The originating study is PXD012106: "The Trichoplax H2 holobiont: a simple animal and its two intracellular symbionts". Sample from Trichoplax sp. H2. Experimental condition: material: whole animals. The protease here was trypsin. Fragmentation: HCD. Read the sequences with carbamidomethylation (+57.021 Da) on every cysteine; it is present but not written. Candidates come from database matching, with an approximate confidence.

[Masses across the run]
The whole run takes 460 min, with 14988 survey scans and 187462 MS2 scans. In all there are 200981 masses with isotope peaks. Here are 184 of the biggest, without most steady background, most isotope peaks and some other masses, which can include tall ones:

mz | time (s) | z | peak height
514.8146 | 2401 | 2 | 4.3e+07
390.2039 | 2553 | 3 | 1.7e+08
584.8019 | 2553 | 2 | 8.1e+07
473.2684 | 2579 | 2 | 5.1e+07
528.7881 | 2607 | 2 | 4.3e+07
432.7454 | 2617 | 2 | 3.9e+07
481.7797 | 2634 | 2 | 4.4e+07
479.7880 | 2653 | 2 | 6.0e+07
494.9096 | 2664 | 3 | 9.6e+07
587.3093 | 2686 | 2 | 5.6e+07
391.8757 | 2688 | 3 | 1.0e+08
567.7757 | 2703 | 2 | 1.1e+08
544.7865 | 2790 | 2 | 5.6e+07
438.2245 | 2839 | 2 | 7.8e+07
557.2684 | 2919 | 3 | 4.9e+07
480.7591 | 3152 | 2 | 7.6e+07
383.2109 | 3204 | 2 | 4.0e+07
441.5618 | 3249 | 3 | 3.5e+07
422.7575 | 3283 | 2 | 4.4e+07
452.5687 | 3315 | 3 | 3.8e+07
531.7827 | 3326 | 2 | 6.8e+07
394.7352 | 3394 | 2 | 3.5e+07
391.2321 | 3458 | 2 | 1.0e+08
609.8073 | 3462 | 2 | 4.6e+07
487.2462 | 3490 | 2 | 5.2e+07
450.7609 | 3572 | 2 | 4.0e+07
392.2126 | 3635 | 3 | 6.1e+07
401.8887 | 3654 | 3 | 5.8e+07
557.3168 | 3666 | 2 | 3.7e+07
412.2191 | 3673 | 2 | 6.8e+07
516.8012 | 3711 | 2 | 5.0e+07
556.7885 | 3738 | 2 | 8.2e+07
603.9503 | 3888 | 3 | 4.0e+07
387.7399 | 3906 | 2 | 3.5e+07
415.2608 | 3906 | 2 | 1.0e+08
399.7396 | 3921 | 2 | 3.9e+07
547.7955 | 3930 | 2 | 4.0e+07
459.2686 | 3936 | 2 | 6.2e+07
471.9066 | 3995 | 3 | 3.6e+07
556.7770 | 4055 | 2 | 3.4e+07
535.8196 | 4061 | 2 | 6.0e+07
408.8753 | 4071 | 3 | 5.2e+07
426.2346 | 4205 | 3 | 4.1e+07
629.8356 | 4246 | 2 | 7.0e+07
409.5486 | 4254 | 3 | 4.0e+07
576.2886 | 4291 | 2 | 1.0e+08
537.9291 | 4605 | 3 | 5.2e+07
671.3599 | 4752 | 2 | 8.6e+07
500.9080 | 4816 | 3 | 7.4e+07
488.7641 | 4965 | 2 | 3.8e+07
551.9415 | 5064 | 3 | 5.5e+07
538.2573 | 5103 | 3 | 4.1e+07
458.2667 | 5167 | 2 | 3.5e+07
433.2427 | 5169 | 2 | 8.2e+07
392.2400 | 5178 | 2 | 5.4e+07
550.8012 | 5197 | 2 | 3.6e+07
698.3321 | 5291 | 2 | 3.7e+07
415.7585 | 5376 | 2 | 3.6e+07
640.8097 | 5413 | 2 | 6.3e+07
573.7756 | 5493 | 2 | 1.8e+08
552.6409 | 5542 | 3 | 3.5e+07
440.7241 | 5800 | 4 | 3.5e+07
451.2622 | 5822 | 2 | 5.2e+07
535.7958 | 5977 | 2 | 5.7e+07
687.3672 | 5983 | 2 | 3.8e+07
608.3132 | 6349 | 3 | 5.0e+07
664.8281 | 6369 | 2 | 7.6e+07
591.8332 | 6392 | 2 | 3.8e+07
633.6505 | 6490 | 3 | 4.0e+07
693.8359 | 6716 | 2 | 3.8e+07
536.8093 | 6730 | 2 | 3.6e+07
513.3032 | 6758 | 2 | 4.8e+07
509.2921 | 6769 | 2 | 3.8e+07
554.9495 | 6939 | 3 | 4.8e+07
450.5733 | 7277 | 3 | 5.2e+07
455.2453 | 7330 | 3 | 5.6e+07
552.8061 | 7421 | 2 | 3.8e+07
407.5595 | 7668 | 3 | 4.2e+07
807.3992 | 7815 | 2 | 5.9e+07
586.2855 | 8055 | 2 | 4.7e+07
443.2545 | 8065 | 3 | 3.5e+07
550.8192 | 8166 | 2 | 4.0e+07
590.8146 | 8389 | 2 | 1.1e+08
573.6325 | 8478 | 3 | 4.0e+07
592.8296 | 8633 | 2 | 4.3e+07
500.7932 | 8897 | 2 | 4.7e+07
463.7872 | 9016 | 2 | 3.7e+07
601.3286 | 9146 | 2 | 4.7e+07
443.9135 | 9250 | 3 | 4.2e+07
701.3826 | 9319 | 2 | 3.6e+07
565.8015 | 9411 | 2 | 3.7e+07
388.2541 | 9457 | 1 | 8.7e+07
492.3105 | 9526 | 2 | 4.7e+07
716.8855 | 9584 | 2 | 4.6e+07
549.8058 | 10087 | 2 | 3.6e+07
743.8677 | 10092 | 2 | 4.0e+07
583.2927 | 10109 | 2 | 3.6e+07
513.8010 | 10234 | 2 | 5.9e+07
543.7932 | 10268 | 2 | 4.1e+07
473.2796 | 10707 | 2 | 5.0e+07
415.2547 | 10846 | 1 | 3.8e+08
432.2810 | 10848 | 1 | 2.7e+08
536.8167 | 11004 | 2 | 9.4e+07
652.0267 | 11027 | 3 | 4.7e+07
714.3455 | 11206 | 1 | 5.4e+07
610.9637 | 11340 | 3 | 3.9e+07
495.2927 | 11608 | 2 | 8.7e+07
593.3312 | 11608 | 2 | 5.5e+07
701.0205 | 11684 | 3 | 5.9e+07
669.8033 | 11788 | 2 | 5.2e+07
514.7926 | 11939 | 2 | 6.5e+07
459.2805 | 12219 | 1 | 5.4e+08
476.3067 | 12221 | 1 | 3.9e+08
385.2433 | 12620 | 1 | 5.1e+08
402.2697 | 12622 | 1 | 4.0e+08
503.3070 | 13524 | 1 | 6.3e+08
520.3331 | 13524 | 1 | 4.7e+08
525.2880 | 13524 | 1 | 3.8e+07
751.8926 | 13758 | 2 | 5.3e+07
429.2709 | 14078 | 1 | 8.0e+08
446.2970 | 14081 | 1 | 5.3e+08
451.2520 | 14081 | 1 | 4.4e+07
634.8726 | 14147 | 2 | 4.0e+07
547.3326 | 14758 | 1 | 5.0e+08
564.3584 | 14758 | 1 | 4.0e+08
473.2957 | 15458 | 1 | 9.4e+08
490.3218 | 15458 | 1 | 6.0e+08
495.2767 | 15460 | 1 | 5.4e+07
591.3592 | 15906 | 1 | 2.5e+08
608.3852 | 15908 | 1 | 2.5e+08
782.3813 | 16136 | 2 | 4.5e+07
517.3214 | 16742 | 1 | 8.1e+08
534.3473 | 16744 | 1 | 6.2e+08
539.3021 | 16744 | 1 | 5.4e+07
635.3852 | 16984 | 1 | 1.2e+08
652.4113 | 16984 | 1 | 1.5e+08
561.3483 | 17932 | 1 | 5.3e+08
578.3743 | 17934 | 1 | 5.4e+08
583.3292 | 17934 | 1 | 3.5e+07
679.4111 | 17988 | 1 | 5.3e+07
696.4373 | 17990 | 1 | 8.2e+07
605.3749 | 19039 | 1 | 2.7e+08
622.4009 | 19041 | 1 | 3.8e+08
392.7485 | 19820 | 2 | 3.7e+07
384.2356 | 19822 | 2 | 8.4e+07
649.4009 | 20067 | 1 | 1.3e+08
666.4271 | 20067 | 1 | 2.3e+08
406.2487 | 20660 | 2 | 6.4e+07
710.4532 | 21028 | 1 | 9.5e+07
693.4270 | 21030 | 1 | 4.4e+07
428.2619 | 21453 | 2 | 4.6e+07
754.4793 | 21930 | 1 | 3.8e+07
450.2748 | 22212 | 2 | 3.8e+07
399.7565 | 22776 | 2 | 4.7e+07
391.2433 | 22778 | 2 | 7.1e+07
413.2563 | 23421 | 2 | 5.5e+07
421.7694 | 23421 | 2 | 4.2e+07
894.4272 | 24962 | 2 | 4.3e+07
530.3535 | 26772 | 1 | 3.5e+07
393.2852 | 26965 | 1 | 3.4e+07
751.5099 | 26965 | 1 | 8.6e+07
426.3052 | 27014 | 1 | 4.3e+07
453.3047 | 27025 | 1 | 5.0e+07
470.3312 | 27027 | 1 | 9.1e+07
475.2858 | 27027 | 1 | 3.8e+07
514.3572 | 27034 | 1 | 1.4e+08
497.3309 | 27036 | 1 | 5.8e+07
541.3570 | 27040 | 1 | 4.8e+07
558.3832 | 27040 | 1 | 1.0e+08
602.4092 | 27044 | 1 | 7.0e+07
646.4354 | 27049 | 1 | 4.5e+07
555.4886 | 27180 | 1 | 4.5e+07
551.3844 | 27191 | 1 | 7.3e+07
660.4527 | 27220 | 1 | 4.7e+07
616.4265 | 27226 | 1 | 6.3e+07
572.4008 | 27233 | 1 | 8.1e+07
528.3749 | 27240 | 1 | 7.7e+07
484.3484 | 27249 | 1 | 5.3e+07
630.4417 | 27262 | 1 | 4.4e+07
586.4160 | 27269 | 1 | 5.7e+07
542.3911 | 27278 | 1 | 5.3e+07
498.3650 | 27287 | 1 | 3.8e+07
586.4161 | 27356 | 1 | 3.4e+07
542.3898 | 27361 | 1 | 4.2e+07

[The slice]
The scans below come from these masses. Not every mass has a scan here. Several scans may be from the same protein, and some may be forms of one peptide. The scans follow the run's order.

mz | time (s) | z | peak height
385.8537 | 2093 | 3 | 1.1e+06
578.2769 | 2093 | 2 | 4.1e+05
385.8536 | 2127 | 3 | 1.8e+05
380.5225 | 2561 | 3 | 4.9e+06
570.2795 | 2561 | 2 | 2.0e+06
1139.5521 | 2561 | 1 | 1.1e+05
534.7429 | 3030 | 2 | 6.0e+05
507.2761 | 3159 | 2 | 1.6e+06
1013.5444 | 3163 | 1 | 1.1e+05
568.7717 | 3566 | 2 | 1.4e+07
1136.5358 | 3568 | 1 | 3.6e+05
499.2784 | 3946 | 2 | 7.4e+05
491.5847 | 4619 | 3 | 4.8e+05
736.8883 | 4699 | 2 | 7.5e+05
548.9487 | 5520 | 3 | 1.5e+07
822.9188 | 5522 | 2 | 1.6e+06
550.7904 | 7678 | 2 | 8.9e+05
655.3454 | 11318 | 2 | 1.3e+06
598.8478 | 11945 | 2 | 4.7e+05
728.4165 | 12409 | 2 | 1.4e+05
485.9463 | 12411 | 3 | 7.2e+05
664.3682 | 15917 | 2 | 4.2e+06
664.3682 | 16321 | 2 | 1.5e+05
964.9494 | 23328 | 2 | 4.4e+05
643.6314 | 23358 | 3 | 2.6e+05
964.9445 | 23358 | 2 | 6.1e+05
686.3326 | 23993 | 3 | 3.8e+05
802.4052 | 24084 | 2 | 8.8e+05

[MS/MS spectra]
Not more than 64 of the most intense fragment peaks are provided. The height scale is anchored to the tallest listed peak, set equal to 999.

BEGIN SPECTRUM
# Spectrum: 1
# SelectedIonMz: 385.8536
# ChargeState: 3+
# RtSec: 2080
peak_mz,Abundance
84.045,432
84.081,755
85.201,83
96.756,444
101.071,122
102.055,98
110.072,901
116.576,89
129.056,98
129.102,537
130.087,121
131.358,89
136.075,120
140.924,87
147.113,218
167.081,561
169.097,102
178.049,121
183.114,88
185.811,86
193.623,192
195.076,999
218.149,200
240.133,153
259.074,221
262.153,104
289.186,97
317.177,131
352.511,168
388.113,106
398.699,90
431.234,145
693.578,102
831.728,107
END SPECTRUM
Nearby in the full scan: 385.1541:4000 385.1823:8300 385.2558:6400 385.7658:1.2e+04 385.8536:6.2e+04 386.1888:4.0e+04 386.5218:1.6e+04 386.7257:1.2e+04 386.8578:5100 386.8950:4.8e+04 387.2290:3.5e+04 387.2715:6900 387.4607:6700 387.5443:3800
Suggested sequence: EM(ox)EVQHPAAK 99%
Source protein: T-complex protein 1 subunit theta (TRIADDRAFT_25783, B3RYD2, Trichoplax adhaerens)
Assignments:
84.045 → E-H2O immonium
84.081 → K-NH3 immonium
101.071 → Q immonium
102.055 → a1
110.072 → H immonium
129.102 → y1-H2O
130.087 → y1-NH3
147.113 → y1
193.623 → y4^2
218.149 → y2
240.133 → internal PAA
259.074 → b2-H2O
262.153 → y5^2
289.186 → y3
388.113 → b3-H2O
431.234 → y8-H2O^2

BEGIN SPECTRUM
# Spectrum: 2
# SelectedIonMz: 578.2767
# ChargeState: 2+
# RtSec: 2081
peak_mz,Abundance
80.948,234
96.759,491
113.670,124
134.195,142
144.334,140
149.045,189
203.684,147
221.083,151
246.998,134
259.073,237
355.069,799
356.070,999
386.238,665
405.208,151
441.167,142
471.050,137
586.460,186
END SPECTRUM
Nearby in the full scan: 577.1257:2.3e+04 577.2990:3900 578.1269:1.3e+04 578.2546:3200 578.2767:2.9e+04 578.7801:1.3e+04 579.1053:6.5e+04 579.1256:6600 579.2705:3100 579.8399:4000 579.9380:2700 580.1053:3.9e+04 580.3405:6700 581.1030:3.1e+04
Suggested sequence: EM(ox)EVQHPAAK 60% / anything else 40%
Source protein: T-complex protein 1 subunit theta (TRIADDRAFT_25783, B3RYD2, Trichoplax adhaerens), if the peptide is right
Assignments:
259.073 → b2-H2O
386.238 → y4

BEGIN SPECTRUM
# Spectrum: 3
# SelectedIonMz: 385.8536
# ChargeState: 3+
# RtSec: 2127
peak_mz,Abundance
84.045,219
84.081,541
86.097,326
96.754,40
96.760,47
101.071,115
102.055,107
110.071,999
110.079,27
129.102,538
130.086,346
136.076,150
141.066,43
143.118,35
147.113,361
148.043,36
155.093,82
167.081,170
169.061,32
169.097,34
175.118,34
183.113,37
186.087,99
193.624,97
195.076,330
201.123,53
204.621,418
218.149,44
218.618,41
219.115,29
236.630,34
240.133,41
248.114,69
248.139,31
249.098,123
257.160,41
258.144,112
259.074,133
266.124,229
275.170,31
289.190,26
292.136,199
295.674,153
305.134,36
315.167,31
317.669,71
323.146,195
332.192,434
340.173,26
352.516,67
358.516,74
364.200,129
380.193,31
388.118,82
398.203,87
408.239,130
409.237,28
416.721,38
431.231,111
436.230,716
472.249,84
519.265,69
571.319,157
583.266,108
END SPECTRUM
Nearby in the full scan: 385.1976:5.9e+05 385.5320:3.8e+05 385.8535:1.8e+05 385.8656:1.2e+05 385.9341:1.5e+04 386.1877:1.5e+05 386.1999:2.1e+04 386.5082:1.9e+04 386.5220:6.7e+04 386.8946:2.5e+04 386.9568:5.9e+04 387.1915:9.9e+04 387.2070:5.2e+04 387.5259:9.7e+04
Same precursor as scan 1. Shared peaks include scan 1's y1, y2, y3 and y4^2.
Suggested sequence: EM(ox)EVQHPAAK 90%
Source protein: T-complex protein 1 subunit theta (TRIADDRAFT_25783, B3RYD2, Trichoplax adhaerens)
Assignments:
84.045 → E-H2O immonium
84.081 → K-NH3 immonium
101.071 → Q immonium
102.055 → a1
110.071 → H immonium
129.102 → y1-H2O
130.086 → y1-NH3
147.113 → y1
193.624 → y4^2
201.123 → y2-NH3
218.149 → y2
240.133 → internal PAA
259.074 → b2-H2O
289.190 → y3
317.669 → y6-NH3^2
388.118 → b3-H2O
431.231 → y8-H2O^2

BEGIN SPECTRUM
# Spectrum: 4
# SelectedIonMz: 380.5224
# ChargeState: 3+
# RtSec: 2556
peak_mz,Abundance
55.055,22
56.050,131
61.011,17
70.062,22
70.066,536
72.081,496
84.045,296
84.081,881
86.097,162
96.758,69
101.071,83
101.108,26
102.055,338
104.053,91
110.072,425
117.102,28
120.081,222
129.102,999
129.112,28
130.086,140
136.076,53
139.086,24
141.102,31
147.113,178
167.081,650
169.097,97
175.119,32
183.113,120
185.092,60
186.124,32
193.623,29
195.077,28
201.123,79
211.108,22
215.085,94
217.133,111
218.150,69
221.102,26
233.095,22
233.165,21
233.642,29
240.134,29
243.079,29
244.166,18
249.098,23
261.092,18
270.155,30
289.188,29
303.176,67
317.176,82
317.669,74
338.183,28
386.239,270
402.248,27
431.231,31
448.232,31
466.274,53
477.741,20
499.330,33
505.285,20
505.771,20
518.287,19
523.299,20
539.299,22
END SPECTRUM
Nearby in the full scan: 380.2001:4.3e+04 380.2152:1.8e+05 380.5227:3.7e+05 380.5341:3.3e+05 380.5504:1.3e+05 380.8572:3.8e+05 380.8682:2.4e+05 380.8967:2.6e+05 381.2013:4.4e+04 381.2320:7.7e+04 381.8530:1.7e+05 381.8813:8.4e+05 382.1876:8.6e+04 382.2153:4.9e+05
Against scan 1, this peptide measures about 15.99 Da lighter. Recurring here: that scan's y1, y2, y3 and y4^2.
Suggested sequence: EMEVQHPAAK 99%
Source protein: T-complex protein 1 subunit theta (TRIADDRAFT_25783, B3RYD2, Trichoplax adhaerens)
Assignments:
70.066 → P immonium
72.081 → V immonium
84.045 → E-H2O immonium
84.081 → K-NH3 immonium
101.071 → Q immonium
101.108 → K immonium
102.055 → a1
104.053 → M immonium
110.072 → H immonium
129.102 → y1-H2O
130.086 → y1-NH3
147.113 → y1
193.623 → y4^2
201.123 → y2-NH3
218.150 → y2
233.095 → a2
240.134 → internal PAA
243.079 → b2-H2O
261.092 → b2
289.188 → y3
317.669 → y6-NH3^2
386.239 → y4
431.231 → y8-H2O^2
523.299 → y5

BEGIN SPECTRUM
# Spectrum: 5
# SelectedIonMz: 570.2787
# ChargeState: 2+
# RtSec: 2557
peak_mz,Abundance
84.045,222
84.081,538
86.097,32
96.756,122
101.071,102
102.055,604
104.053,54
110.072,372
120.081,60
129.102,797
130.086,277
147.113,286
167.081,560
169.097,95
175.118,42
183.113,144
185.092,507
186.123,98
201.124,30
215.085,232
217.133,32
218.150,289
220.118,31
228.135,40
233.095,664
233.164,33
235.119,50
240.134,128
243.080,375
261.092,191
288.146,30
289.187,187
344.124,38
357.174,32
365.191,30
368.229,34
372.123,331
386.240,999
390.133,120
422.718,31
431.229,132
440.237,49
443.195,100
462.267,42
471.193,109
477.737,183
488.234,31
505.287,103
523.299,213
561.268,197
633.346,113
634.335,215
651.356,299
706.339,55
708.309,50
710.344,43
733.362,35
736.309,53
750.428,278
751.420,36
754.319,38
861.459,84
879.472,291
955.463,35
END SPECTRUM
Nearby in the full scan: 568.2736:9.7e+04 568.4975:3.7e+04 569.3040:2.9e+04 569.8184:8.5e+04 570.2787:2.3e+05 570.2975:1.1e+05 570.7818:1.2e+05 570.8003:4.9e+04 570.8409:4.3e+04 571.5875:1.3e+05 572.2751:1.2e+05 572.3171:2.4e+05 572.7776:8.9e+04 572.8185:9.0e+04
The same neutral mass as scan 4, in a different charge state and at about the same time. Recurring here: that scan's b2, y1, y2, y3, y4 and y5.
Suggested sequence: EMEVQHPAAK 99%
Source protein: T-complex protein 1 subunit theta (TRIADDRAFT_25783, B3RYD2, Trichoplax adhaerens)
Assignments:
84.045 → E-H2O immonium
84.081 → K-NH3 immonium
101.071 → Q immonium
102.055 → a1
104.053 → M immonium
110.072 → H immonium
129.102 → y1-H2O
130.086 → y1-NH3
147.113 → y1
169.097 → internal PA
201.124 → y2-NH3
218.150 → y2
228.135 → internal VQ
233.095 → a2
235.119 → internal HP
240.134 → internal PAA
243.080 → b2-H2O
261.092 → b2
289.187 → y3
357.174 → internal EVQ
365.191 → internal VQH
368.229 → y4-H2O
372.123 → b3-H2O
386.240 → y4
390.133 → b3
431.229 → y8-H2O^2
440.237 → y8^2
471.193 → b4-H2O
523.299 → y5
634.335 → y6-NH3
651.356 → y6
736.309 → b6-H2O
750.428 → y7
754.319 → b6
861.459 → y8-H2O
879.472 → y8

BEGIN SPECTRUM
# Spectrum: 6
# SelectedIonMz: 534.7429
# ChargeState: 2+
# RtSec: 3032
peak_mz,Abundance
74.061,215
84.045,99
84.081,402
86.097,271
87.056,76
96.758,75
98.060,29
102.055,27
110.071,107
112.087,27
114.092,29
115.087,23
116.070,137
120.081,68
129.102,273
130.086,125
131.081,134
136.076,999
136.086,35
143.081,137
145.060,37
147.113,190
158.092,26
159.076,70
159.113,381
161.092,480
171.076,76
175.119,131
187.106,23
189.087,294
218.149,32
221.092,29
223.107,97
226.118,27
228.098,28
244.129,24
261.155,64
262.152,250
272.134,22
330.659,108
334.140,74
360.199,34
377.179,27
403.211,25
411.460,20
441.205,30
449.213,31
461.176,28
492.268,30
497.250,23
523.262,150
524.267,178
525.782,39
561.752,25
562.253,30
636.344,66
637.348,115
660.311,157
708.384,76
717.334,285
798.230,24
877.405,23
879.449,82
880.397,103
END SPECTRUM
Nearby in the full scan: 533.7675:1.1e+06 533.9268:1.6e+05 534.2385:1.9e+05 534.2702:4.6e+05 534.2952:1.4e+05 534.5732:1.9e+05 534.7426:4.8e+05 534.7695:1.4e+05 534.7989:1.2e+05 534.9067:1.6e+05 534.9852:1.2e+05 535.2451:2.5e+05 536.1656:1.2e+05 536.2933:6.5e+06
Suggested sequence: TSYGPNGMNK 99%
Source protein: T-complex protein 1 subunit theta (TRIADDRAFT_25783, B3RYD2, Trichoplax adhaerens)
Assignments:
74.061 → a1
84.081 → K-NH3 immonium
87.056 → N immonium
129.102 → y1-H2O
130.086 → y1-NH3
136.076 → Y immonium
147.113 → y1
161.092 → a2
171.076 → b2-H2O
189.087 → b2
221.092 → internal YG
244.129 → y2-NH3
261.155 → y2
330.659 → y6^2
334.140 → b3-H2O
449.213 → y4
660.311 → y6
717.334 → y7
880.397 → y8

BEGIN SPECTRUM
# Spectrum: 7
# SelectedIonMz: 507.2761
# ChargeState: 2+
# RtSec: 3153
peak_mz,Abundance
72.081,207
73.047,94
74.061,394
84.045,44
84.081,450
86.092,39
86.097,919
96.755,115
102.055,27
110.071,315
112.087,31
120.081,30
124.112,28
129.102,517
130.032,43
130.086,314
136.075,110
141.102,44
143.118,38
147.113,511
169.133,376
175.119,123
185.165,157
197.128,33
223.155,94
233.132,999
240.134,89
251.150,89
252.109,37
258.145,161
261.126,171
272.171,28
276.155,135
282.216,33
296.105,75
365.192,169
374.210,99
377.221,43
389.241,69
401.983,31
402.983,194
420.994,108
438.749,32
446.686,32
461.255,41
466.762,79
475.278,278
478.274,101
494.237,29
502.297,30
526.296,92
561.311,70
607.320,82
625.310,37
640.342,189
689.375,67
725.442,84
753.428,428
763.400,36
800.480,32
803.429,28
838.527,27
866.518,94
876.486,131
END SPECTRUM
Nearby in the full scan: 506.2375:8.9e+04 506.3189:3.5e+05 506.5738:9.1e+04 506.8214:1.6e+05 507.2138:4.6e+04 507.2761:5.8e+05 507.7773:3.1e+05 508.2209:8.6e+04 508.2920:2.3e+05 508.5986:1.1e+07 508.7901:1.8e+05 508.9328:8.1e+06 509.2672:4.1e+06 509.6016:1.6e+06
Suggested sequence: M(ox)IINHIEK 99%
Source protein: T-complex protein 1 subunit theta (TRIADDRAFT_25783, B3RYD2, Trichoplax adhaerens)
Assignments:
84.045 → E-H2O immonium
84.081 → K-NH3 immonium
86.097 → L/I immonium
102.055 → E immonium
110.071 → H immonium
129.102 → y1-H2O
130.086 → y1-NH3
147.113 → y1
197.128 → b2-CH4SO
223.155 → internal HI-CO
233.132 → a2
251.150 → internal HI
252.109 → internal NH
258.145 → y2-H2O
261.126 → b2
276.155 → y2
365.192 → internal INH
374.210 → b3
377.221 → y6^2
389.241 → y3
475.278 → precursor-CH4SO^2
478.274 → internal IINH
494.237 → internal NHIE
526.296 → y4
561.311 → b5-CH4SO
625.310 → b5
640.342 → y5
753.428 → y6
866.518 → y7

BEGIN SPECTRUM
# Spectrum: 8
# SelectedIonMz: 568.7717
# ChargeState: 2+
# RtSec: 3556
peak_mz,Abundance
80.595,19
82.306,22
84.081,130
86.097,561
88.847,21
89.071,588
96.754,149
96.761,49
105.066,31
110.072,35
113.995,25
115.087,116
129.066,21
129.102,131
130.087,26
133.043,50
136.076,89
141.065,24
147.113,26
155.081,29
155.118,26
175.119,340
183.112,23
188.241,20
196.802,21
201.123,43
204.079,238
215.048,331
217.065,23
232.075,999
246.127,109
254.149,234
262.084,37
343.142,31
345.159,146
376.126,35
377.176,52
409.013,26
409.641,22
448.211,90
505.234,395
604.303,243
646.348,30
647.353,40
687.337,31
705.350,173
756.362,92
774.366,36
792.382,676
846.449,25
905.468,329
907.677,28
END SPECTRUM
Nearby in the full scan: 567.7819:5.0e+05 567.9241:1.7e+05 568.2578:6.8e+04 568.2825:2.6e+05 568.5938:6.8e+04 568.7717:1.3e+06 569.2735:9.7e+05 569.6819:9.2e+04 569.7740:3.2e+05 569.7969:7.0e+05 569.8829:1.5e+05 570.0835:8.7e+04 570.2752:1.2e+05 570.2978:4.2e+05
Suggested sequence: ACISTVGASDR 99%
Source protein: T-complex protein 1 subunit theta (TRIADDRAFT_25783, B3RYD2, Trichoplax adhaerens)
Assignments:
86.097 → L/I immonium
129.066 → internal GA
133.043 → C(cam) immonium
175.119 → y1
183.112 → internal IS-H2O
201.123 → internal IS
204.079 → a2
232.075 → b2
345.159 → b3
377.176 → y3
448.211 → y4
505.234 → y5
604.303 → y6
687.337 → y7-H2O
705.350 → y7
774.366 → y8-H2O
792.382 → y8
905.468 → y9

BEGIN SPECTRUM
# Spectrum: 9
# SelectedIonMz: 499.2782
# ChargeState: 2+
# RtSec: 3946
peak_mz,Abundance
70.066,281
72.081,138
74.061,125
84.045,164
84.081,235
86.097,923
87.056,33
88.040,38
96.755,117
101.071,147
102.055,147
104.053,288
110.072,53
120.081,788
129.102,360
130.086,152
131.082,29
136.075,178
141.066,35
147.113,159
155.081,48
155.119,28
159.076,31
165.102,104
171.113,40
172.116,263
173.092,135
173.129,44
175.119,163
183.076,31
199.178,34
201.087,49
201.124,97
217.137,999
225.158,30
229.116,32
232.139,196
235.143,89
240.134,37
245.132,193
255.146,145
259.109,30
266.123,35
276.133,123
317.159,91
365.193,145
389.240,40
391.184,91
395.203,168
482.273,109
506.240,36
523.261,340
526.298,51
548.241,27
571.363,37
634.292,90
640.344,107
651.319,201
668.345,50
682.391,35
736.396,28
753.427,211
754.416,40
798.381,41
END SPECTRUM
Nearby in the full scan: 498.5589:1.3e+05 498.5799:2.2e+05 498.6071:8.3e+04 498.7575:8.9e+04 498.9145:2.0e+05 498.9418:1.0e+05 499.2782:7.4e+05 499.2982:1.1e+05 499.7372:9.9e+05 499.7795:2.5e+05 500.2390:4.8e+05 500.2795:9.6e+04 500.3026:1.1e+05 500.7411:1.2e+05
Relative to scan 7, the neutral mass is about 16.00 Da lighter. Shared peaks include scan 7's y1, y3, y4, y5 and y6. Shifted by that mass: scan 7's b2 to 245.132.
Suggested sequence: MIINHIEK 99%
Source protein: T-complex protein 1 subunit theta (TRIADDRAFT_25783, B3RYD2, Trichoplax adhaerens)
Assignments:
84.045 → E-H2O immonium
84.081 → K-NH3 immonium
86.097 → L/I immonium
87.056 → N immonium
102.055 → E immonium
104.053 → M immonium
110.072 → H immonium
129.102 → y1-H2O
130.086 → y1-NH3
147.113 → y1
217.137 → a2
245.132 → b2
365.193 → internal INH
389.240 → y3
526.298 → y4
640.344 → y5
736.396 → y6-NH3
753.427 → y6

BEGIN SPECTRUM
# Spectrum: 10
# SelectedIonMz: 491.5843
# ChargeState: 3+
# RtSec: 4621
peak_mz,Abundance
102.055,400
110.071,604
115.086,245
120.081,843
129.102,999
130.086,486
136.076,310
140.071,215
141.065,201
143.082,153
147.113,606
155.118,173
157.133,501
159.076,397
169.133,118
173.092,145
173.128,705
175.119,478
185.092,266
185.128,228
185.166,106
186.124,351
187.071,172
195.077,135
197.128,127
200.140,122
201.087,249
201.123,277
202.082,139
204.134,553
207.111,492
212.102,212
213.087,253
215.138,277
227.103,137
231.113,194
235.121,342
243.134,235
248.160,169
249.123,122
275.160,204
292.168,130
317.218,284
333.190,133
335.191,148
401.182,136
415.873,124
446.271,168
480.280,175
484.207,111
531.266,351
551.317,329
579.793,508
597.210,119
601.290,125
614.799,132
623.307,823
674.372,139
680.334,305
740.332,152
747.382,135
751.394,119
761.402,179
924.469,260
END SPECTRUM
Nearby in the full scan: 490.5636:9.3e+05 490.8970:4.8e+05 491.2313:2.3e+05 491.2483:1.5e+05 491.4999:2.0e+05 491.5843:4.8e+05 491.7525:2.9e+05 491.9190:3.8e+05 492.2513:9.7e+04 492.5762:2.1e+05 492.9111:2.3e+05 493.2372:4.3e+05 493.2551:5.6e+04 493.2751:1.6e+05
Suggested sequence: LSNPHYSPEISTK 99%
Source protein: Dynein axonemal heavy chain 2 (TRIADDRAFT_23475, B3RUD9, Trichoplax adhaerens)
Assignments:
102.055 → E immonium
110.071 → H immonium
129.102 → y1-H2O
130.086 → y1-NH3
136.076 → Y immonium
147.113 → y1
173.128 → a2
201.123 → b2
248.160 → y2
335.191 → y3
531.266 → y9^2
579.793 → y10^2
674.372 → y6
680.334 → y12^2
761.402 → y7
924.469 → y8

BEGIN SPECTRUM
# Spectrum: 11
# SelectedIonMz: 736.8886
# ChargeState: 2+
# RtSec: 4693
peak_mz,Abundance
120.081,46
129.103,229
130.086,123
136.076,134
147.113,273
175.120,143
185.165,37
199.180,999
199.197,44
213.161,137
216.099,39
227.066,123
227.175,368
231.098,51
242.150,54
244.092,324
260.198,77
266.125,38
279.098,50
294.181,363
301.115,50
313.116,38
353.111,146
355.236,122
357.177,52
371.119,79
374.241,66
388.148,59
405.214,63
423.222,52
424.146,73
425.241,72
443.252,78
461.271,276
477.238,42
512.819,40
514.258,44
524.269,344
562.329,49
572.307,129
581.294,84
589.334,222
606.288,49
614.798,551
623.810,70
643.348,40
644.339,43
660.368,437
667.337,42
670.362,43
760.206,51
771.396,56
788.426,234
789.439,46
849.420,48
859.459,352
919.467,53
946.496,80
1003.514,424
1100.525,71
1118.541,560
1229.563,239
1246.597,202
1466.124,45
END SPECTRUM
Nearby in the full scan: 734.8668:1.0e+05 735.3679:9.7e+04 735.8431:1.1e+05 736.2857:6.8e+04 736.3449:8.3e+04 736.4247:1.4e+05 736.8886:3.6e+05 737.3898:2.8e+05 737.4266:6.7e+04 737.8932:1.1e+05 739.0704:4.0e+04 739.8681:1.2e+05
Suggested sequence: LIQDGSAQAQSNLK 99%
Source protein: Dynein axonemal heavy chain 2 (TRIADDRAFT_23475, B3RUD9, Trichoplax adhaerens)
Assignments:
129.103 → y1-H2O
130.086 → y1-NH3
147.113 → y1
199.180 → a2
216.099 → internal QS
227.175 → b2
242.150 → internal IQ
244.092 → internal QD
260.198 → y2
301.115 → internal QDG
355.236 → b3
357.177 → internal IQD
374.241 → y3
388.148 → internal QDGS
461.271 → y4
572.307 → y5-NH3
589.334 → y5
614.798 → y12-H2O^2
623.810 → y12^2
643.348 → y6-NH3
660.368 → y6
667.337 → b7-H2O
771.396 → y7-NH3
788.426 → y7
859.459 → y8
946.496 → y9
1003.514 → y10
1100.525 → y11-H2O
1118.541 → y11
1229.563 → y12-NH3
1246.597 → y12

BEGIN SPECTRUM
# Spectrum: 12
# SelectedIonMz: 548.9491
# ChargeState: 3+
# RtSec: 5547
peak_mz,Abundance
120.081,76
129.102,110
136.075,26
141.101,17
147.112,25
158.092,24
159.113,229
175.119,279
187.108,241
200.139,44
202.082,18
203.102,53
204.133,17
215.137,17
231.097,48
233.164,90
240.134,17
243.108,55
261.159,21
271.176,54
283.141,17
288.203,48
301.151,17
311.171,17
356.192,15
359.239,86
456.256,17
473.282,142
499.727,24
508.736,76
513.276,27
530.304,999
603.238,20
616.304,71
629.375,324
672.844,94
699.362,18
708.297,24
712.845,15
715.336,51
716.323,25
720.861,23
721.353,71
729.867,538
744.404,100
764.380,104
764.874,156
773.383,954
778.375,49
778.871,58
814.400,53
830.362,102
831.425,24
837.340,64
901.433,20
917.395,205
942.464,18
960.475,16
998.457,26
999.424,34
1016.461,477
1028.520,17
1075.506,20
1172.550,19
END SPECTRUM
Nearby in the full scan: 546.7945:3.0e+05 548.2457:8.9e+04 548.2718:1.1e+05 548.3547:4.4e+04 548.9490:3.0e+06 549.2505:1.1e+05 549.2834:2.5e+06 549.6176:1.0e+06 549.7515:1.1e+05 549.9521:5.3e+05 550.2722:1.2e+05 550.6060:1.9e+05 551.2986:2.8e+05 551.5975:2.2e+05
Suggested sequence: VSNLRDESDVGNAIR 99%
Source protein: T-complex protein 1 subunit theta (TRIADDRAFT_25783, B3RYD2, Trichoplax adhaerens)
Assignments:
158.092 → y1-NH3
159.113 → a2
175.119 → y1
187.108 → b2
202.082 → internal SN
243.108 → internal GNA
271.176 → y2-NH3
283.141 → b3-H2O
288.203 → y2
301.151 → b3
356.192 → internal GNAI
359.239 → y3
456.256 → y4-NH3
473.282 → y4
499.727 → b9-H2O^2
508.736 → b9^2
513.276 → y5-NH3
530.304 → y5
616.304 → y11^2
629.375 → y6
672.844 → y12^2
720.861 → y13-H2O^2
721.353 → y13-NH3^2
729.867 → y13^2
744.404 → y7
764.380 → y14-H2O^2
764.874 → y14-NH3^2
773.383 → y14^2
814.400 → b7
831.425 → y8
901.433 → b8
942.464 → y9-H2O
960.475 → y9
998.457 → b9-H2O
999.424 → b9-NH3
1016.461 → b9
1075.506 → y10
1172.550 → b11

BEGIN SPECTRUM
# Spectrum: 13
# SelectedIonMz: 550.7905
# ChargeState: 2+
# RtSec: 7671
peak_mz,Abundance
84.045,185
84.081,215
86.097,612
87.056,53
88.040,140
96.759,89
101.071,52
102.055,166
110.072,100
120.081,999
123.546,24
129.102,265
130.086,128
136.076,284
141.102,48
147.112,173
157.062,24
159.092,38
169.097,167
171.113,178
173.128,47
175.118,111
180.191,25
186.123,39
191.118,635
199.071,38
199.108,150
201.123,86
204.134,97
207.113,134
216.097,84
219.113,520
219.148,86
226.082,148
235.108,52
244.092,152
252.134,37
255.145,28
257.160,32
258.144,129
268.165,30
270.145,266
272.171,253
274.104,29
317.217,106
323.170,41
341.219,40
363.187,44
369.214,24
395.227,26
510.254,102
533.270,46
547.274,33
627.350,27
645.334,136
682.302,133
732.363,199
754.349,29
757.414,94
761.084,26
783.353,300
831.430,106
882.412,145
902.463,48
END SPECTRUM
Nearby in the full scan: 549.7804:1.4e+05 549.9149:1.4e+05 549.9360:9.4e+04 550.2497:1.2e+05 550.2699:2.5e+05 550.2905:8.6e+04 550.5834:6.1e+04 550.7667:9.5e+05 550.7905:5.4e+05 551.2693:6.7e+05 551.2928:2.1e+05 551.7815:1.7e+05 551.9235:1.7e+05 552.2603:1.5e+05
Suggested sequence: TPAVSPFEPR 99%
Source protein: Dynein axonemal heavy chain 2 (TRIADDRAFT_23475, B3RUD9, Trichoplax adhaerens)
Assignments:
84.045 → E-H2O immonium
102.055 → E immonium
120.081 → F immonium
171.113 → a2
175.118 → y1
199.108 → b2
252.134 → b3-H2O
255.145 → y2-NH3
258.144 → internal AVS
268.165 → internal PAV
270.145 → b3
272.171 → y2
323.170 → y5^2
341.219 → a4
369.214 → b4
645.334 → y5
732.363 → y6
831.430 → y7
902.463 → y8
Likely interfering peptide: AFVTGDFSEK, 2+, precursor 550.77. Ions: y1 147.112, b2 219.113, y3 363.187, y4 510.254, y6 682.302, y7 783.353, y8 882.412

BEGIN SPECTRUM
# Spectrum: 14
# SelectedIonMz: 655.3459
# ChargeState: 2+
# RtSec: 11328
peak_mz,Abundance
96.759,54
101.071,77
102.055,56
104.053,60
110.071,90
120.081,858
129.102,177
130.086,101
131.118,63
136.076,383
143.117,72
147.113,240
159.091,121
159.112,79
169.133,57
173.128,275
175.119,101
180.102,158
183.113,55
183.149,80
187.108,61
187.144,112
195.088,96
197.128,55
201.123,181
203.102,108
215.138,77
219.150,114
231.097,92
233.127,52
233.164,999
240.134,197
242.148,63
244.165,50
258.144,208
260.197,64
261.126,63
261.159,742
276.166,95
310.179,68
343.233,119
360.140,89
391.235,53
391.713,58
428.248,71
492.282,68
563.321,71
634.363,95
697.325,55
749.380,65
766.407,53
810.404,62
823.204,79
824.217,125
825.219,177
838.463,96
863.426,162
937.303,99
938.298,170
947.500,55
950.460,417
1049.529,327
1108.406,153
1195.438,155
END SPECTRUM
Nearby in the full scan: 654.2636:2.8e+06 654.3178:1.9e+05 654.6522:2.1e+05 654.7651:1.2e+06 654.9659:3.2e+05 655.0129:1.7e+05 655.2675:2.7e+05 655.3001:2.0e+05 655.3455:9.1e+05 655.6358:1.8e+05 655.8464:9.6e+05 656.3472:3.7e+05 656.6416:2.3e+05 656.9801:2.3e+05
Suggested sequence: LFVSNDAATMIK 99%
Source protein: T-complex protein 1 subunit theta (TRIADDRAFT_25783, B3RYD2, Trichoplax adhaerens)
Assignments:
104.053 → M immonium
120.081 → F immonium
129.102 → y1-H2O
130.086 → y1-NH3
147.113 → y1
159.112 → internal VS-CO
187.108 → internal VS
233.164 → a2
260.197 → y2
261.159 → b2
391.235 → y3
492.282 → y4
563.321 → y5
634.363 → y6
749.380 → y7
863.426 → y8
950.460 → y9
1049.529 → y10

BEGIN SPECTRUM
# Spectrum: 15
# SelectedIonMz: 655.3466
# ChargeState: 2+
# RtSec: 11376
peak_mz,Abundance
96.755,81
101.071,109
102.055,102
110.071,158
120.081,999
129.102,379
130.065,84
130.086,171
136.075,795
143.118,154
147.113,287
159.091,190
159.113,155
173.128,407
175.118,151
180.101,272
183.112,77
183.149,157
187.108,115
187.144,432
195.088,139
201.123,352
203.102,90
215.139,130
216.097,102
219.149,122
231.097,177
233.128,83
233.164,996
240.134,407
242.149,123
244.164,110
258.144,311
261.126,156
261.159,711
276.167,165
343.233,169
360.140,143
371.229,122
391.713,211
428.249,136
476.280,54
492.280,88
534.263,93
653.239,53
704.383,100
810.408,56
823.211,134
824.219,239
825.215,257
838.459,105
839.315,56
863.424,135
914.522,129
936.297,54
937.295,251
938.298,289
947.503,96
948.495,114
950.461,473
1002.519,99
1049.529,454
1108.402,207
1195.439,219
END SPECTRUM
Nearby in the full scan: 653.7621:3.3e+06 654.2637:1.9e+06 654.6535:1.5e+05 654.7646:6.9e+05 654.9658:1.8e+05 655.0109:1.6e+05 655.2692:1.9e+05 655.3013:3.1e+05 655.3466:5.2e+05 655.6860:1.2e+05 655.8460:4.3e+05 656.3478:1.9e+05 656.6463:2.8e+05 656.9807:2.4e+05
The same precursor as scan 14. Shared peaks include that scan's b2, y1, y4, y8, y9 and y10.
Suggested sequence: LFVSNDAATMIK 90%
Source protein: T-complex protein 1 subunit theta (TRIADDRAFT_25783, B3RYD2, Trichoplax adhaerens)
Assignments:
120.081 → F immonium
129.102 → y1-H2O
130.086 → y1-NH3
147.113 → y1
233.164 → a2
261.159 → b2
492.280 → y4
863.424 → y8
950.461 → y9
1049.529 → y10

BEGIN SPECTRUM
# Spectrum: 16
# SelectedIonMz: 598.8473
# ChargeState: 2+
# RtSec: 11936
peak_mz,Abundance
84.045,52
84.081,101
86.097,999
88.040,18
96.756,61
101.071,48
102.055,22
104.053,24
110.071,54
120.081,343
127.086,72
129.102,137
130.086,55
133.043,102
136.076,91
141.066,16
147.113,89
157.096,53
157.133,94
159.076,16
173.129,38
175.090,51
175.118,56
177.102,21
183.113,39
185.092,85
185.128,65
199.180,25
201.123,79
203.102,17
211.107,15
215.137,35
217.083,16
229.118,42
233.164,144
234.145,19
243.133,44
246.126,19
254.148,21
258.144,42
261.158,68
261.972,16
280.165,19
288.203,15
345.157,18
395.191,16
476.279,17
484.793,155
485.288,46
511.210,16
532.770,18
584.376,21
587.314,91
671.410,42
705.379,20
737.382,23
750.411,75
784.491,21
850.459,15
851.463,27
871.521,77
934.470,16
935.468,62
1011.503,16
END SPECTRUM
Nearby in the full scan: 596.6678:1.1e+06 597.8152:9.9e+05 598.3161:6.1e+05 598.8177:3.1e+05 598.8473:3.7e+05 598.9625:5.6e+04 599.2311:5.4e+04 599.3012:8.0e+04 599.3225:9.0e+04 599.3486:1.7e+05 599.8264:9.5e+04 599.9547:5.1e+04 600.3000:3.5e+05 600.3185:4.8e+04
Suggested sequence: LDPSLSPILNK 99%
Source protein: Dynein axonemal heavy chain 2 (TRIADDRAFT_23475, B3RUD9, Trichoplax adhaerens)
Assignments:
84.081 → K-NH3 immonium
86.097 → L/I immonium
88.040 → D immonium
129.102 → y1-H2O
130.086 → y1-NH3
147.113 → y1
157.096 → internal PS-CO
185.092 → internal PS
201.123 → a2
211.107 → b2-H2O
229.118 → b2
261.158 → y2
395.191 → b4-H2O
476.279 → y9-NH3^2
484.793 → y9^2
584.376 → y5
671.410 → y6
784.491 → y7
871.521 → y8

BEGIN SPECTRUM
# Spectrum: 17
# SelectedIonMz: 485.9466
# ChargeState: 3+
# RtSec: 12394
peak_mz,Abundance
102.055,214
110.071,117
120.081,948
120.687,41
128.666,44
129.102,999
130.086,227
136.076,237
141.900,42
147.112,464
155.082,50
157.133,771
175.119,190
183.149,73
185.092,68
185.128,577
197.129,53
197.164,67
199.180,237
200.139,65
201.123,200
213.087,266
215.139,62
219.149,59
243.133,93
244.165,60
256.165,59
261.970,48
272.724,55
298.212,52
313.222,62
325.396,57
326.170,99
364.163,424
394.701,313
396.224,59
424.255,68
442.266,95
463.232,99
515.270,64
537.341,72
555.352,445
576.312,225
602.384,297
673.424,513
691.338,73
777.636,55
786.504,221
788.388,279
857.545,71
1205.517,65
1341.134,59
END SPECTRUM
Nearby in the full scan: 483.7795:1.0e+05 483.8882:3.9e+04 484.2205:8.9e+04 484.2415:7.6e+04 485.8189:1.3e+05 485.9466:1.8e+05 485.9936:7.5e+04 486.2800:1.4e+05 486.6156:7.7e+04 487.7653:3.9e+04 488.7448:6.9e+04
Suggested sequence: KAIEILPDLVCGK 99%
Source protein: T-complex protein 1 subunit theta (TRIADDRAFT_25783, B3RYD2, Trichoplax adhaerens)
Assignments:
102.055 → E immonium
129.102 → y1-H2O
130.086 → y1-NH3
147.112 → y1
200.139 → b2
313.222 → b3
326.170 → internal LPD
364.163 → y3
394.701 → y7^2
424.255 → b4-H2O
442.266 → b4
463.232 → y4
537.341 → b5-H2O
555.352 → b5
576.312 → y5
691.338 → y6
788.388 → y7

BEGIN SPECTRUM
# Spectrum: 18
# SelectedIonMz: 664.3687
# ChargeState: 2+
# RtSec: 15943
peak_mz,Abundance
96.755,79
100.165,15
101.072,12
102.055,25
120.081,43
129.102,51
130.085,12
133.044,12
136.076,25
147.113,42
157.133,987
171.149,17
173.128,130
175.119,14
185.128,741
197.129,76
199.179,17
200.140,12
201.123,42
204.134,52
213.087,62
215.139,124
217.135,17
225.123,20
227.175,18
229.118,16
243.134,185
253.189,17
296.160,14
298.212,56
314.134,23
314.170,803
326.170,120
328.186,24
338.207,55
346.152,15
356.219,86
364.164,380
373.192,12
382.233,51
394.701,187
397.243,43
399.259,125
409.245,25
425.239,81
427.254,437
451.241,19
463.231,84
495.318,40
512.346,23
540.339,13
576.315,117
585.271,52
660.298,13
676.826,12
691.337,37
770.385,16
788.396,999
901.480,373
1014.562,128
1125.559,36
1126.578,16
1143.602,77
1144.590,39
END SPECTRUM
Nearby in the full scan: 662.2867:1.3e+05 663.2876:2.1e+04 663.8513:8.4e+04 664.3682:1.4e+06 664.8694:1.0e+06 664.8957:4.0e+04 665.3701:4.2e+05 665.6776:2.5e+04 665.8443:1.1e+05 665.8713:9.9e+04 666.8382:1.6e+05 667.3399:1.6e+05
Relative to scan 17, this peptide measures about 128.10 Da lighter. Recurring here: scan 17's y1, y3, y4, y5, y6, y7 and y7^2. Moved by the same mass: that scan's b3 to 185.128 (b2 here), b4 to 314.170 (b3 here), b5 to 427.254 (b4 here).
Suggested sequence: AIEILPDLVCGK 99%
Source protein: T-complex protein 1 subunit theta (TRIADDRAFT_25783, B3RYD2, Trichoplax adhaerens)
Assignments:
102.055 → E immonium
129.102 → y1-H2O
130.085 → y1-NH3
133.044 → C(cam) immonium
147.113 → y1
157.133 → a2
185.128 → b2
199.179 → internal IL-CO
201.123 → internal DL-CO
204.134 → y2
213.087 → internal PD
215.139 → internal IE-CO
225.123 → internal IE-H2O
227.175 → internal IL
229.118 → internal DL
243.134 → internal IE
296.160 → b3-H2O
314.170 → b3
326.170 → internal LPD
328.186 → internal DLV
338.207 → internal IEI-H2O
346.152 → y3-H2O
356.219 → internal IEI
364.164 → y3
373.192 → internal LVC
394.701 → y7^2
399.259 → a4
409.245 → b4-H2O
425.239 → internal PDLV
427.254 → b4
451.241 → y8^2
463.231 → y4
512.346 → a5
540.339 → b5
576.315 → y5
585.271 → internal PDLVC
691.337 → y6
770.385 → y7-H2O
788.396 → y7
901.480 → y8
1014.562 → y9
1126.578 → y10-NH3
1143.602 → y10

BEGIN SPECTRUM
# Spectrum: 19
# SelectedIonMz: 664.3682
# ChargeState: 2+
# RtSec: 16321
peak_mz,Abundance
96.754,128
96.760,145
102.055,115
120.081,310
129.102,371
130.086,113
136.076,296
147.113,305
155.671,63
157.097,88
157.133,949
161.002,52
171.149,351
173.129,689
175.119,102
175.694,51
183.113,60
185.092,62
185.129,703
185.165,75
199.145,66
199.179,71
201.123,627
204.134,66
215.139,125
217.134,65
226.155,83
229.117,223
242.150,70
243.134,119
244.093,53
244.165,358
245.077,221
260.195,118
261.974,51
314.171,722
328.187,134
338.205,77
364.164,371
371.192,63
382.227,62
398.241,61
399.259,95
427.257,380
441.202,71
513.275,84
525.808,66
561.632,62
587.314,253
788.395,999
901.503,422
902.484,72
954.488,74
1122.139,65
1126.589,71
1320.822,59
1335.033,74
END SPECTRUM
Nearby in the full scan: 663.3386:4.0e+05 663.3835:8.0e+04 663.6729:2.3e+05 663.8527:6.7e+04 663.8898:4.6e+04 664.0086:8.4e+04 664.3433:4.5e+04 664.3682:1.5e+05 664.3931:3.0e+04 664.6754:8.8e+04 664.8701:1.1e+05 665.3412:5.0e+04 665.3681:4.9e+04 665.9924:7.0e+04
The same precursor as scan 18, but 6 min later. Shared peaks include that scan's b2, b3, b4, y1, y2, y3 and y7.
Suggested sequence: AIEILPDLVCGK 99%
Source protein: T-complex protein 1 subunit theta (TRIADDRAFT_25783, B3RYD2, Trichoplax adhaerens)
Assignments:
102.055 → E immonium
129.102 → y1-H2O
130.086 → y1-NH3
147.113 → y1
157.133 → a2
185.129 → b2
201.123 → internal DL-CO
204.134 → y2
215.139 → internal IE-CO
229.117 → internal DL
243.134 → internal IE
314.171 → b3
328.187 → internal DLV
364.164 → y3
399.259 → a4
427.257 → b4
788.395 → y7
1126.589 → y10-NH3

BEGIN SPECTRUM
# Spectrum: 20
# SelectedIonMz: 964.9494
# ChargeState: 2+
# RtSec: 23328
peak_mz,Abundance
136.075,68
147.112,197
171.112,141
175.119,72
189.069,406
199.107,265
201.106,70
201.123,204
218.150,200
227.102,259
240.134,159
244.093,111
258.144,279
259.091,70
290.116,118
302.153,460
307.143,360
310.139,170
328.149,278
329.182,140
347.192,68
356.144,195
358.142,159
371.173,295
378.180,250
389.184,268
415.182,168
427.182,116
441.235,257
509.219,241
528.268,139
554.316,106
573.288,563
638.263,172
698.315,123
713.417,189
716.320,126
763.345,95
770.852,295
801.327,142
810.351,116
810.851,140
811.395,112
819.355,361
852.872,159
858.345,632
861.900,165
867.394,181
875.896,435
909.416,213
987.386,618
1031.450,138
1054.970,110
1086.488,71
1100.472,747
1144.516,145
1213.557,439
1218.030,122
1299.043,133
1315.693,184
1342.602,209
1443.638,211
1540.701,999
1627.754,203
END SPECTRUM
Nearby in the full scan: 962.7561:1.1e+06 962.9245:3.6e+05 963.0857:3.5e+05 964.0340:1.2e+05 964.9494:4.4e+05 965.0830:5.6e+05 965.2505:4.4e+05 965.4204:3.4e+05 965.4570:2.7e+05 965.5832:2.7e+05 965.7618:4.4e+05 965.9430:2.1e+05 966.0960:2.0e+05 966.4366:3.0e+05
Suggested sequence: MGLSPTEIIEGYEMACK 90%
Source protein: T-complex protein 1 subunit theta (TRIADDRAFT_25783, B3RYD2, Trichoplax adhaerens)
Assignments:
136.075 → Y immonium
147.112 → y1
171.112 → internal GL
189.069 → b2
199.107 → internal PT
201.123 → internal LS
240.134 → internal GLS-H2O
258.144 → internal GLS
290.116 → y2-NH3
302.153 → b3
307.143 → y2
310.139 → internal PTE-H2O
328.149 → internal PTE
371.173 → b4-H2O
378.180 → y3
389.184 → b4
415.182 → internal SPTE
441.235 → internal PTEI
509.219 → y4
554.316 → internal PTEII
638.263 → y5
698.315 → b7-H2O
716.320 → b7
770.852 → y13^2
801.327 → y6
811.395 → b8-H2O
858.345 → y7
861.900 → y15-H2O^2
987.386 → y8
1100.472 → y9
1213.557 → y10
1342.602 → y11
1443.638 → y12
1540.701 → y13

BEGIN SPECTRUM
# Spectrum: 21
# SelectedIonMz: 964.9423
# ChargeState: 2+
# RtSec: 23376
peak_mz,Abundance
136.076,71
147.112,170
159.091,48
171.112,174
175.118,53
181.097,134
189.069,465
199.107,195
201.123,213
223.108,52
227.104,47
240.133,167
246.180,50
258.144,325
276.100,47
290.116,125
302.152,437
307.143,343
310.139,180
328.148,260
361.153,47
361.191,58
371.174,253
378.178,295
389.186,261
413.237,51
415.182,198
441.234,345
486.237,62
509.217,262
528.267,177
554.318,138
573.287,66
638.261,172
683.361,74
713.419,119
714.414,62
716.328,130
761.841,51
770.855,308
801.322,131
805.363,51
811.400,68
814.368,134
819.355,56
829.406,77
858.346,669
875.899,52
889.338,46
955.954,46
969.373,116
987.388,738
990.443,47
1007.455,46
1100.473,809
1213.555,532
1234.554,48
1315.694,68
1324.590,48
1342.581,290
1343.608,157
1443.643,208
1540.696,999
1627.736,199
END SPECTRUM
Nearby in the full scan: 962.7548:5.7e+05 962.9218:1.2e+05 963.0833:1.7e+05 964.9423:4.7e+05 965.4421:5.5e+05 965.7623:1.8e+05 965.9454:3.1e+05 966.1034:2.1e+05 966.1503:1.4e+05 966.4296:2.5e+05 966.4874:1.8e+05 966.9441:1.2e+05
The same precursor as scan 20. Recurring here: that scan's y7, y8, y9, y10, y11, y12, y13 and y13^2.
Suggested sequence: MGLSPTEIIEGYEMACK 99%
Source protein: T-complex protein 1 subunit theta (TRIADDRAFT_25783, B3RYD2, Trichoplax adhaerens)
Assignments:
136.076 → Y immonium
147.112 → y1
171.112 → internal GL
181.097 → internal PT-H2O
189.069 → b2
199.107 → internal PT
201.123 → internal LS
240.133 → internal GLS-H2O
258.144 → internal GLS
290.116 → y2-NH3
302.152 → b3
307.143 → y2
310.139 → internal PTE-H2O
328.148 → internal PTE
361.153 → y3-NH3
361.191 → a4
371.174 → b4-H2O
378.178 → y3
389.186 → b4
413.237 → internal IIEG
415.182 → internal SPTE
441.234 → internal PTEI
486.237 → b5
509.217 → y4
554.318 → internal PTEII
638.261 → y5
683.361 → internal PTEIIE
716.328 → b7
761.841 → y13-H2O^2
770.855 → y13^2
801.322 → y6
805.363 → y14-H2O^2
811.400 → b8-H2O
814.368 → y14^2
829.406 → b8
858.346 → y7
969.373 → y8-H2O
987.388 → y8
1100.473 → y9
1213.555 → y10
1324.590 → y11-H2O
1342.581 → y11
1443.643 → y12
1540.696 → y13
1627.736 → y14

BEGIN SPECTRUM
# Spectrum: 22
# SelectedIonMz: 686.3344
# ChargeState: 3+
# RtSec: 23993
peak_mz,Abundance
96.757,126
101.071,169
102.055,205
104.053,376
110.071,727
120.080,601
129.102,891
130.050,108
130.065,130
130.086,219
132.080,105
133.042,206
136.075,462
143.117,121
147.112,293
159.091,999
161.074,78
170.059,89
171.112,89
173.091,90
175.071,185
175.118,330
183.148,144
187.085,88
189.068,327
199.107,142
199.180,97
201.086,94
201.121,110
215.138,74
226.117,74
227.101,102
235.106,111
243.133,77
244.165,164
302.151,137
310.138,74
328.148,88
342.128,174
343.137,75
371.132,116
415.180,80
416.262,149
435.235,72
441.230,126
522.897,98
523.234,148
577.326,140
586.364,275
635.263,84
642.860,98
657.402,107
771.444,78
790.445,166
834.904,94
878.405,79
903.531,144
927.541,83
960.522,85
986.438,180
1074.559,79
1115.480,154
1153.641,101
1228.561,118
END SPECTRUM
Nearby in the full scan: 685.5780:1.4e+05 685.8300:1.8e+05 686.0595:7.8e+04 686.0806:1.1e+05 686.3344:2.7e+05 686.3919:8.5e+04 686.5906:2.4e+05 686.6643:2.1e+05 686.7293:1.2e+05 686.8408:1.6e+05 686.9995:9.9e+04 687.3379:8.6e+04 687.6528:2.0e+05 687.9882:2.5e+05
Relative to scan 20, the neutral mass is about 128.10 Da heavier. Shared peaks include scan 20's b2, b3 and y1. Shifted by that mass, divided by the ion's charge: scan 20's y2 to 435.235 (y3 here), y7 to 986.438 (y8 here), y8 to 1115.480 (y9 here), y9 to 1228.561 (y10 here), y13^2 to 834.904 (y14^2 here).
Suggested sequence: MGLSPTEIIEGYEMACKK 90%
Source protein: T-complex protein 1 subunit theta (TRIADDRAFT_25783, B3RYD2, Trichoplax adhaerens)
Assignments:
102.055 → E immonium
104.053 → M immonium
129.102 → y1-H2O
130.086 → y1-NH3
133.042 → C(cam) immonium
136.075 → Y immonium
147.112 → y1
161.074 → a2
189.068 → b2
302.151 → b3
310.138 → internal PTE-H2O
328.148 → internal PTE
415.180 → internal SPTE
435.235 → y3
441.230 → internal PTEI
834.904 → y14^2
986.438 → y8
1115.480 → y9
1228.561 → y10
Likely interfering peptide: KIGASVYALPEDLVEVKPK, 3+, precursor 686.06. Ions: y2 244.165, b8 790.445, b9 903.531, y8 927.541, y10 1153.641

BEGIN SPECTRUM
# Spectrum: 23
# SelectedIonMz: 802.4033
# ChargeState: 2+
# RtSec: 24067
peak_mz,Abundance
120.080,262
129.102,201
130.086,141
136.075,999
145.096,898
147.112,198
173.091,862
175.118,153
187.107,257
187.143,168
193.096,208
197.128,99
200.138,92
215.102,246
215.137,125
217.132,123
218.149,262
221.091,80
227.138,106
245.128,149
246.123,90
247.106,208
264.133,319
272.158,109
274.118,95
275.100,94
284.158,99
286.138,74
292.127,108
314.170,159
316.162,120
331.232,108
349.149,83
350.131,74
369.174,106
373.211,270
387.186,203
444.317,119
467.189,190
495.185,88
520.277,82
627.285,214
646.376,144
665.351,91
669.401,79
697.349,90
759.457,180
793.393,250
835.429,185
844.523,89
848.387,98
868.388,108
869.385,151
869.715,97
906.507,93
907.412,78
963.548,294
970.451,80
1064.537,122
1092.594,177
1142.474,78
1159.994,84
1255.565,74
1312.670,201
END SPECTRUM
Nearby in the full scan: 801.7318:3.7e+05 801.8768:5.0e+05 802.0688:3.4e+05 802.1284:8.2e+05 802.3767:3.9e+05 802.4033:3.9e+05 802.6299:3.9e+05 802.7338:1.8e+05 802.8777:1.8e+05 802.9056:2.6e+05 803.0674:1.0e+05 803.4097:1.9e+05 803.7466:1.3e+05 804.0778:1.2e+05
Suggested sequence: QYGYEGFLSDLIAK 99%
Source protein: T-complex protein 1 subunit theta (TRIADDRAFT_25783, B3RYD2, Trichoplax adhaerens)
Assignments:
120.080 → F immonium
129.102 → y1-H2O
130.086 → y1-NH3
136.075 → Y immonium
147.112 → y1
200.138 → y2-H2O
218.149 → y2
264.133 → a2
274.118 → b2-H2O
275.100 → b2-NH3
292.127 → b2
331.232 → y3
349.149 → b3
350.131 → internal GYE
444.317 → y4
495.185 → b4-NH3
646.376 → y6
759.457 → y7
793.393 → precursor-H2O^2
963.548 → y9
1092.594 → y10
1142.474 → b10-H2O
1255.565 → b11-H2O
1312.670 → y12

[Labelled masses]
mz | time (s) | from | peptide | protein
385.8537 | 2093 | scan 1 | EM(ox)EVQHPAAK | T-complex protein 1 subunit theta (B3RYD2)
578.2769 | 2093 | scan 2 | EM(ox)EVQHPAAK (uncertain) | T-complex protein 1 subunit theta (B3RYD2), if the peptide is right
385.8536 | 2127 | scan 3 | EM(ox)EVQHPAAK | T-complex protein 1 subunit theta (B3RYD2)
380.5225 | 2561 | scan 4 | EMEVQHPAAK | T-complex protein 1 subunit theta (B3RYD2)
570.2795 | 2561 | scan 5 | EMEVQHPAAK | T-complex protein 1 subunit theta (B3RYD2)
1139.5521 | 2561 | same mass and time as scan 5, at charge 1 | EMEVQHPAAK | T-complex protein 1 subunit theta (B3RYD2)
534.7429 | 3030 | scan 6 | TSYGPNGMNK | T-complex protein 1 subunit theta (B3RYD2)
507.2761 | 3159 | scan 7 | M(ox)IINHIEK | T-complex protein 1 subunit theta (B3RYD2)
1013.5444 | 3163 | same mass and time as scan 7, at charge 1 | M(ox)IINHIEK | T-complex protein 1 subunit theta (B3RYD2)
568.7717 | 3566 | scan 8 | ACISTVGASDR | T-complex protein 1 subunit theta (B3RYD2)
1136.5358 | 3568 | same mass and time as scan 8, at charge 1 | ACISTVGASDR | T-complex protein 1 subunit theta (B3RYD2)
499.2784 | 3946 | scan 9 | MIINHIEK | T-complex protein 1 subunit theta (B3RYD2)
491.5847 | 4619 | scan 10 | LSNPHYSPEISTK | Dynein axonemal heavy chain 2 (B3RUD9)
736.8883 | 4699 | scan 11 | LIQDGSAQAQSNLK | Dynein axonemal heavy chain 2 (B3RUD9)
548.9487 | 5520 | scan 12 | VSNLRDESDVGNAIR | T-complex protein 1 subunit theta (B3RYD2)
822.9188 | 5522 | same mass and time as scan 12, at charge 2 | VSNLRDESDVGNAIR | T-complex protein 1 subunit theta (B3RYD2)
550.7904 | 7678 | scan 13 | TPAVSPFEPR | Dynein axonemal heavy chain 2 (B3RUD9)
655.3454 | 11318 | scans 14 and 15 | LFVSNDAATMIK | T-complex protein 1 subunit theta (B3RYD2)
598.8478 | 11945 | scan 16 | LDPSLSPILNK | Dynein axonemal heavy chain 2 (B3RUD9)
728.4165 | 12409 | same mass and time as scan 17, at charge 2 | KAIEILPDLVCGK | T-complex protein 1 subunit theta (B3RYD2)
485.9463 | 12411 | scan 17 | KAIEILPDLVCGK | T-complex protein 1 subunit theta (B3RYD2)
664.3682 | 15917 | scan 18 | AIEILPDLVCGK | T-complex protein 1 subunit theta (B3RYD2)
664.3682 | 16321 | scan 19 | AIEILPDLVCGK | T-complex protein 1 subunit theta (B3RYD2)
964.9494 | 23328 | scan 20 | MGLSPTEIIEGYEMACK | T-complex protein 1 subunit theta (B3RYD2)
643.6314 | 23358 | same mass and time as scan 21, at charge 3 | MGLSPTEIIEGYEMACK | T-complex protein 1 subunit theta (B3RYD2)
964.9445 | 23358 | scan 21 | MGLSPTEIIEGYEMACK | T-complex protein 1 subunit theta (B3RYD2)
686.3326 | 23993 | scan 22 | MGLSPTEIIEGYEMACKK | T-complex protein 1 subunit theta (B3RYD2)
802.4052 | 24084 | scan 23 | QYGYEGFLSDLIAK | T-complex protein 1 subunit theta (B3RYD2)

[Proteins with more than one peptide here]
- Scans 1, 3, 4, 5, 6, 7, 8, 9, 12, 14, 15, 17, 18, 19, 20, 21, 22 and 23: 11 peptides of T-complex protein 1 subunit theta (TRIADDRAFT_25783, B3RYD2, Trichoplax adhaerens). These scans cover residues 44-83, 120-164 and 171-195 of its 544 residues. Scan 2 may belong here too.
- Scans 10, 11, 13 and 16: 4 peptides of Dynein axonemal heavy chain 2 (TRIADDRAFT_23475, B3RUD9, Trichoplax adhaerens). These scans cover residues 232-245, 442-451, 3347-3357 and 3389-3401 of its 4324 residues.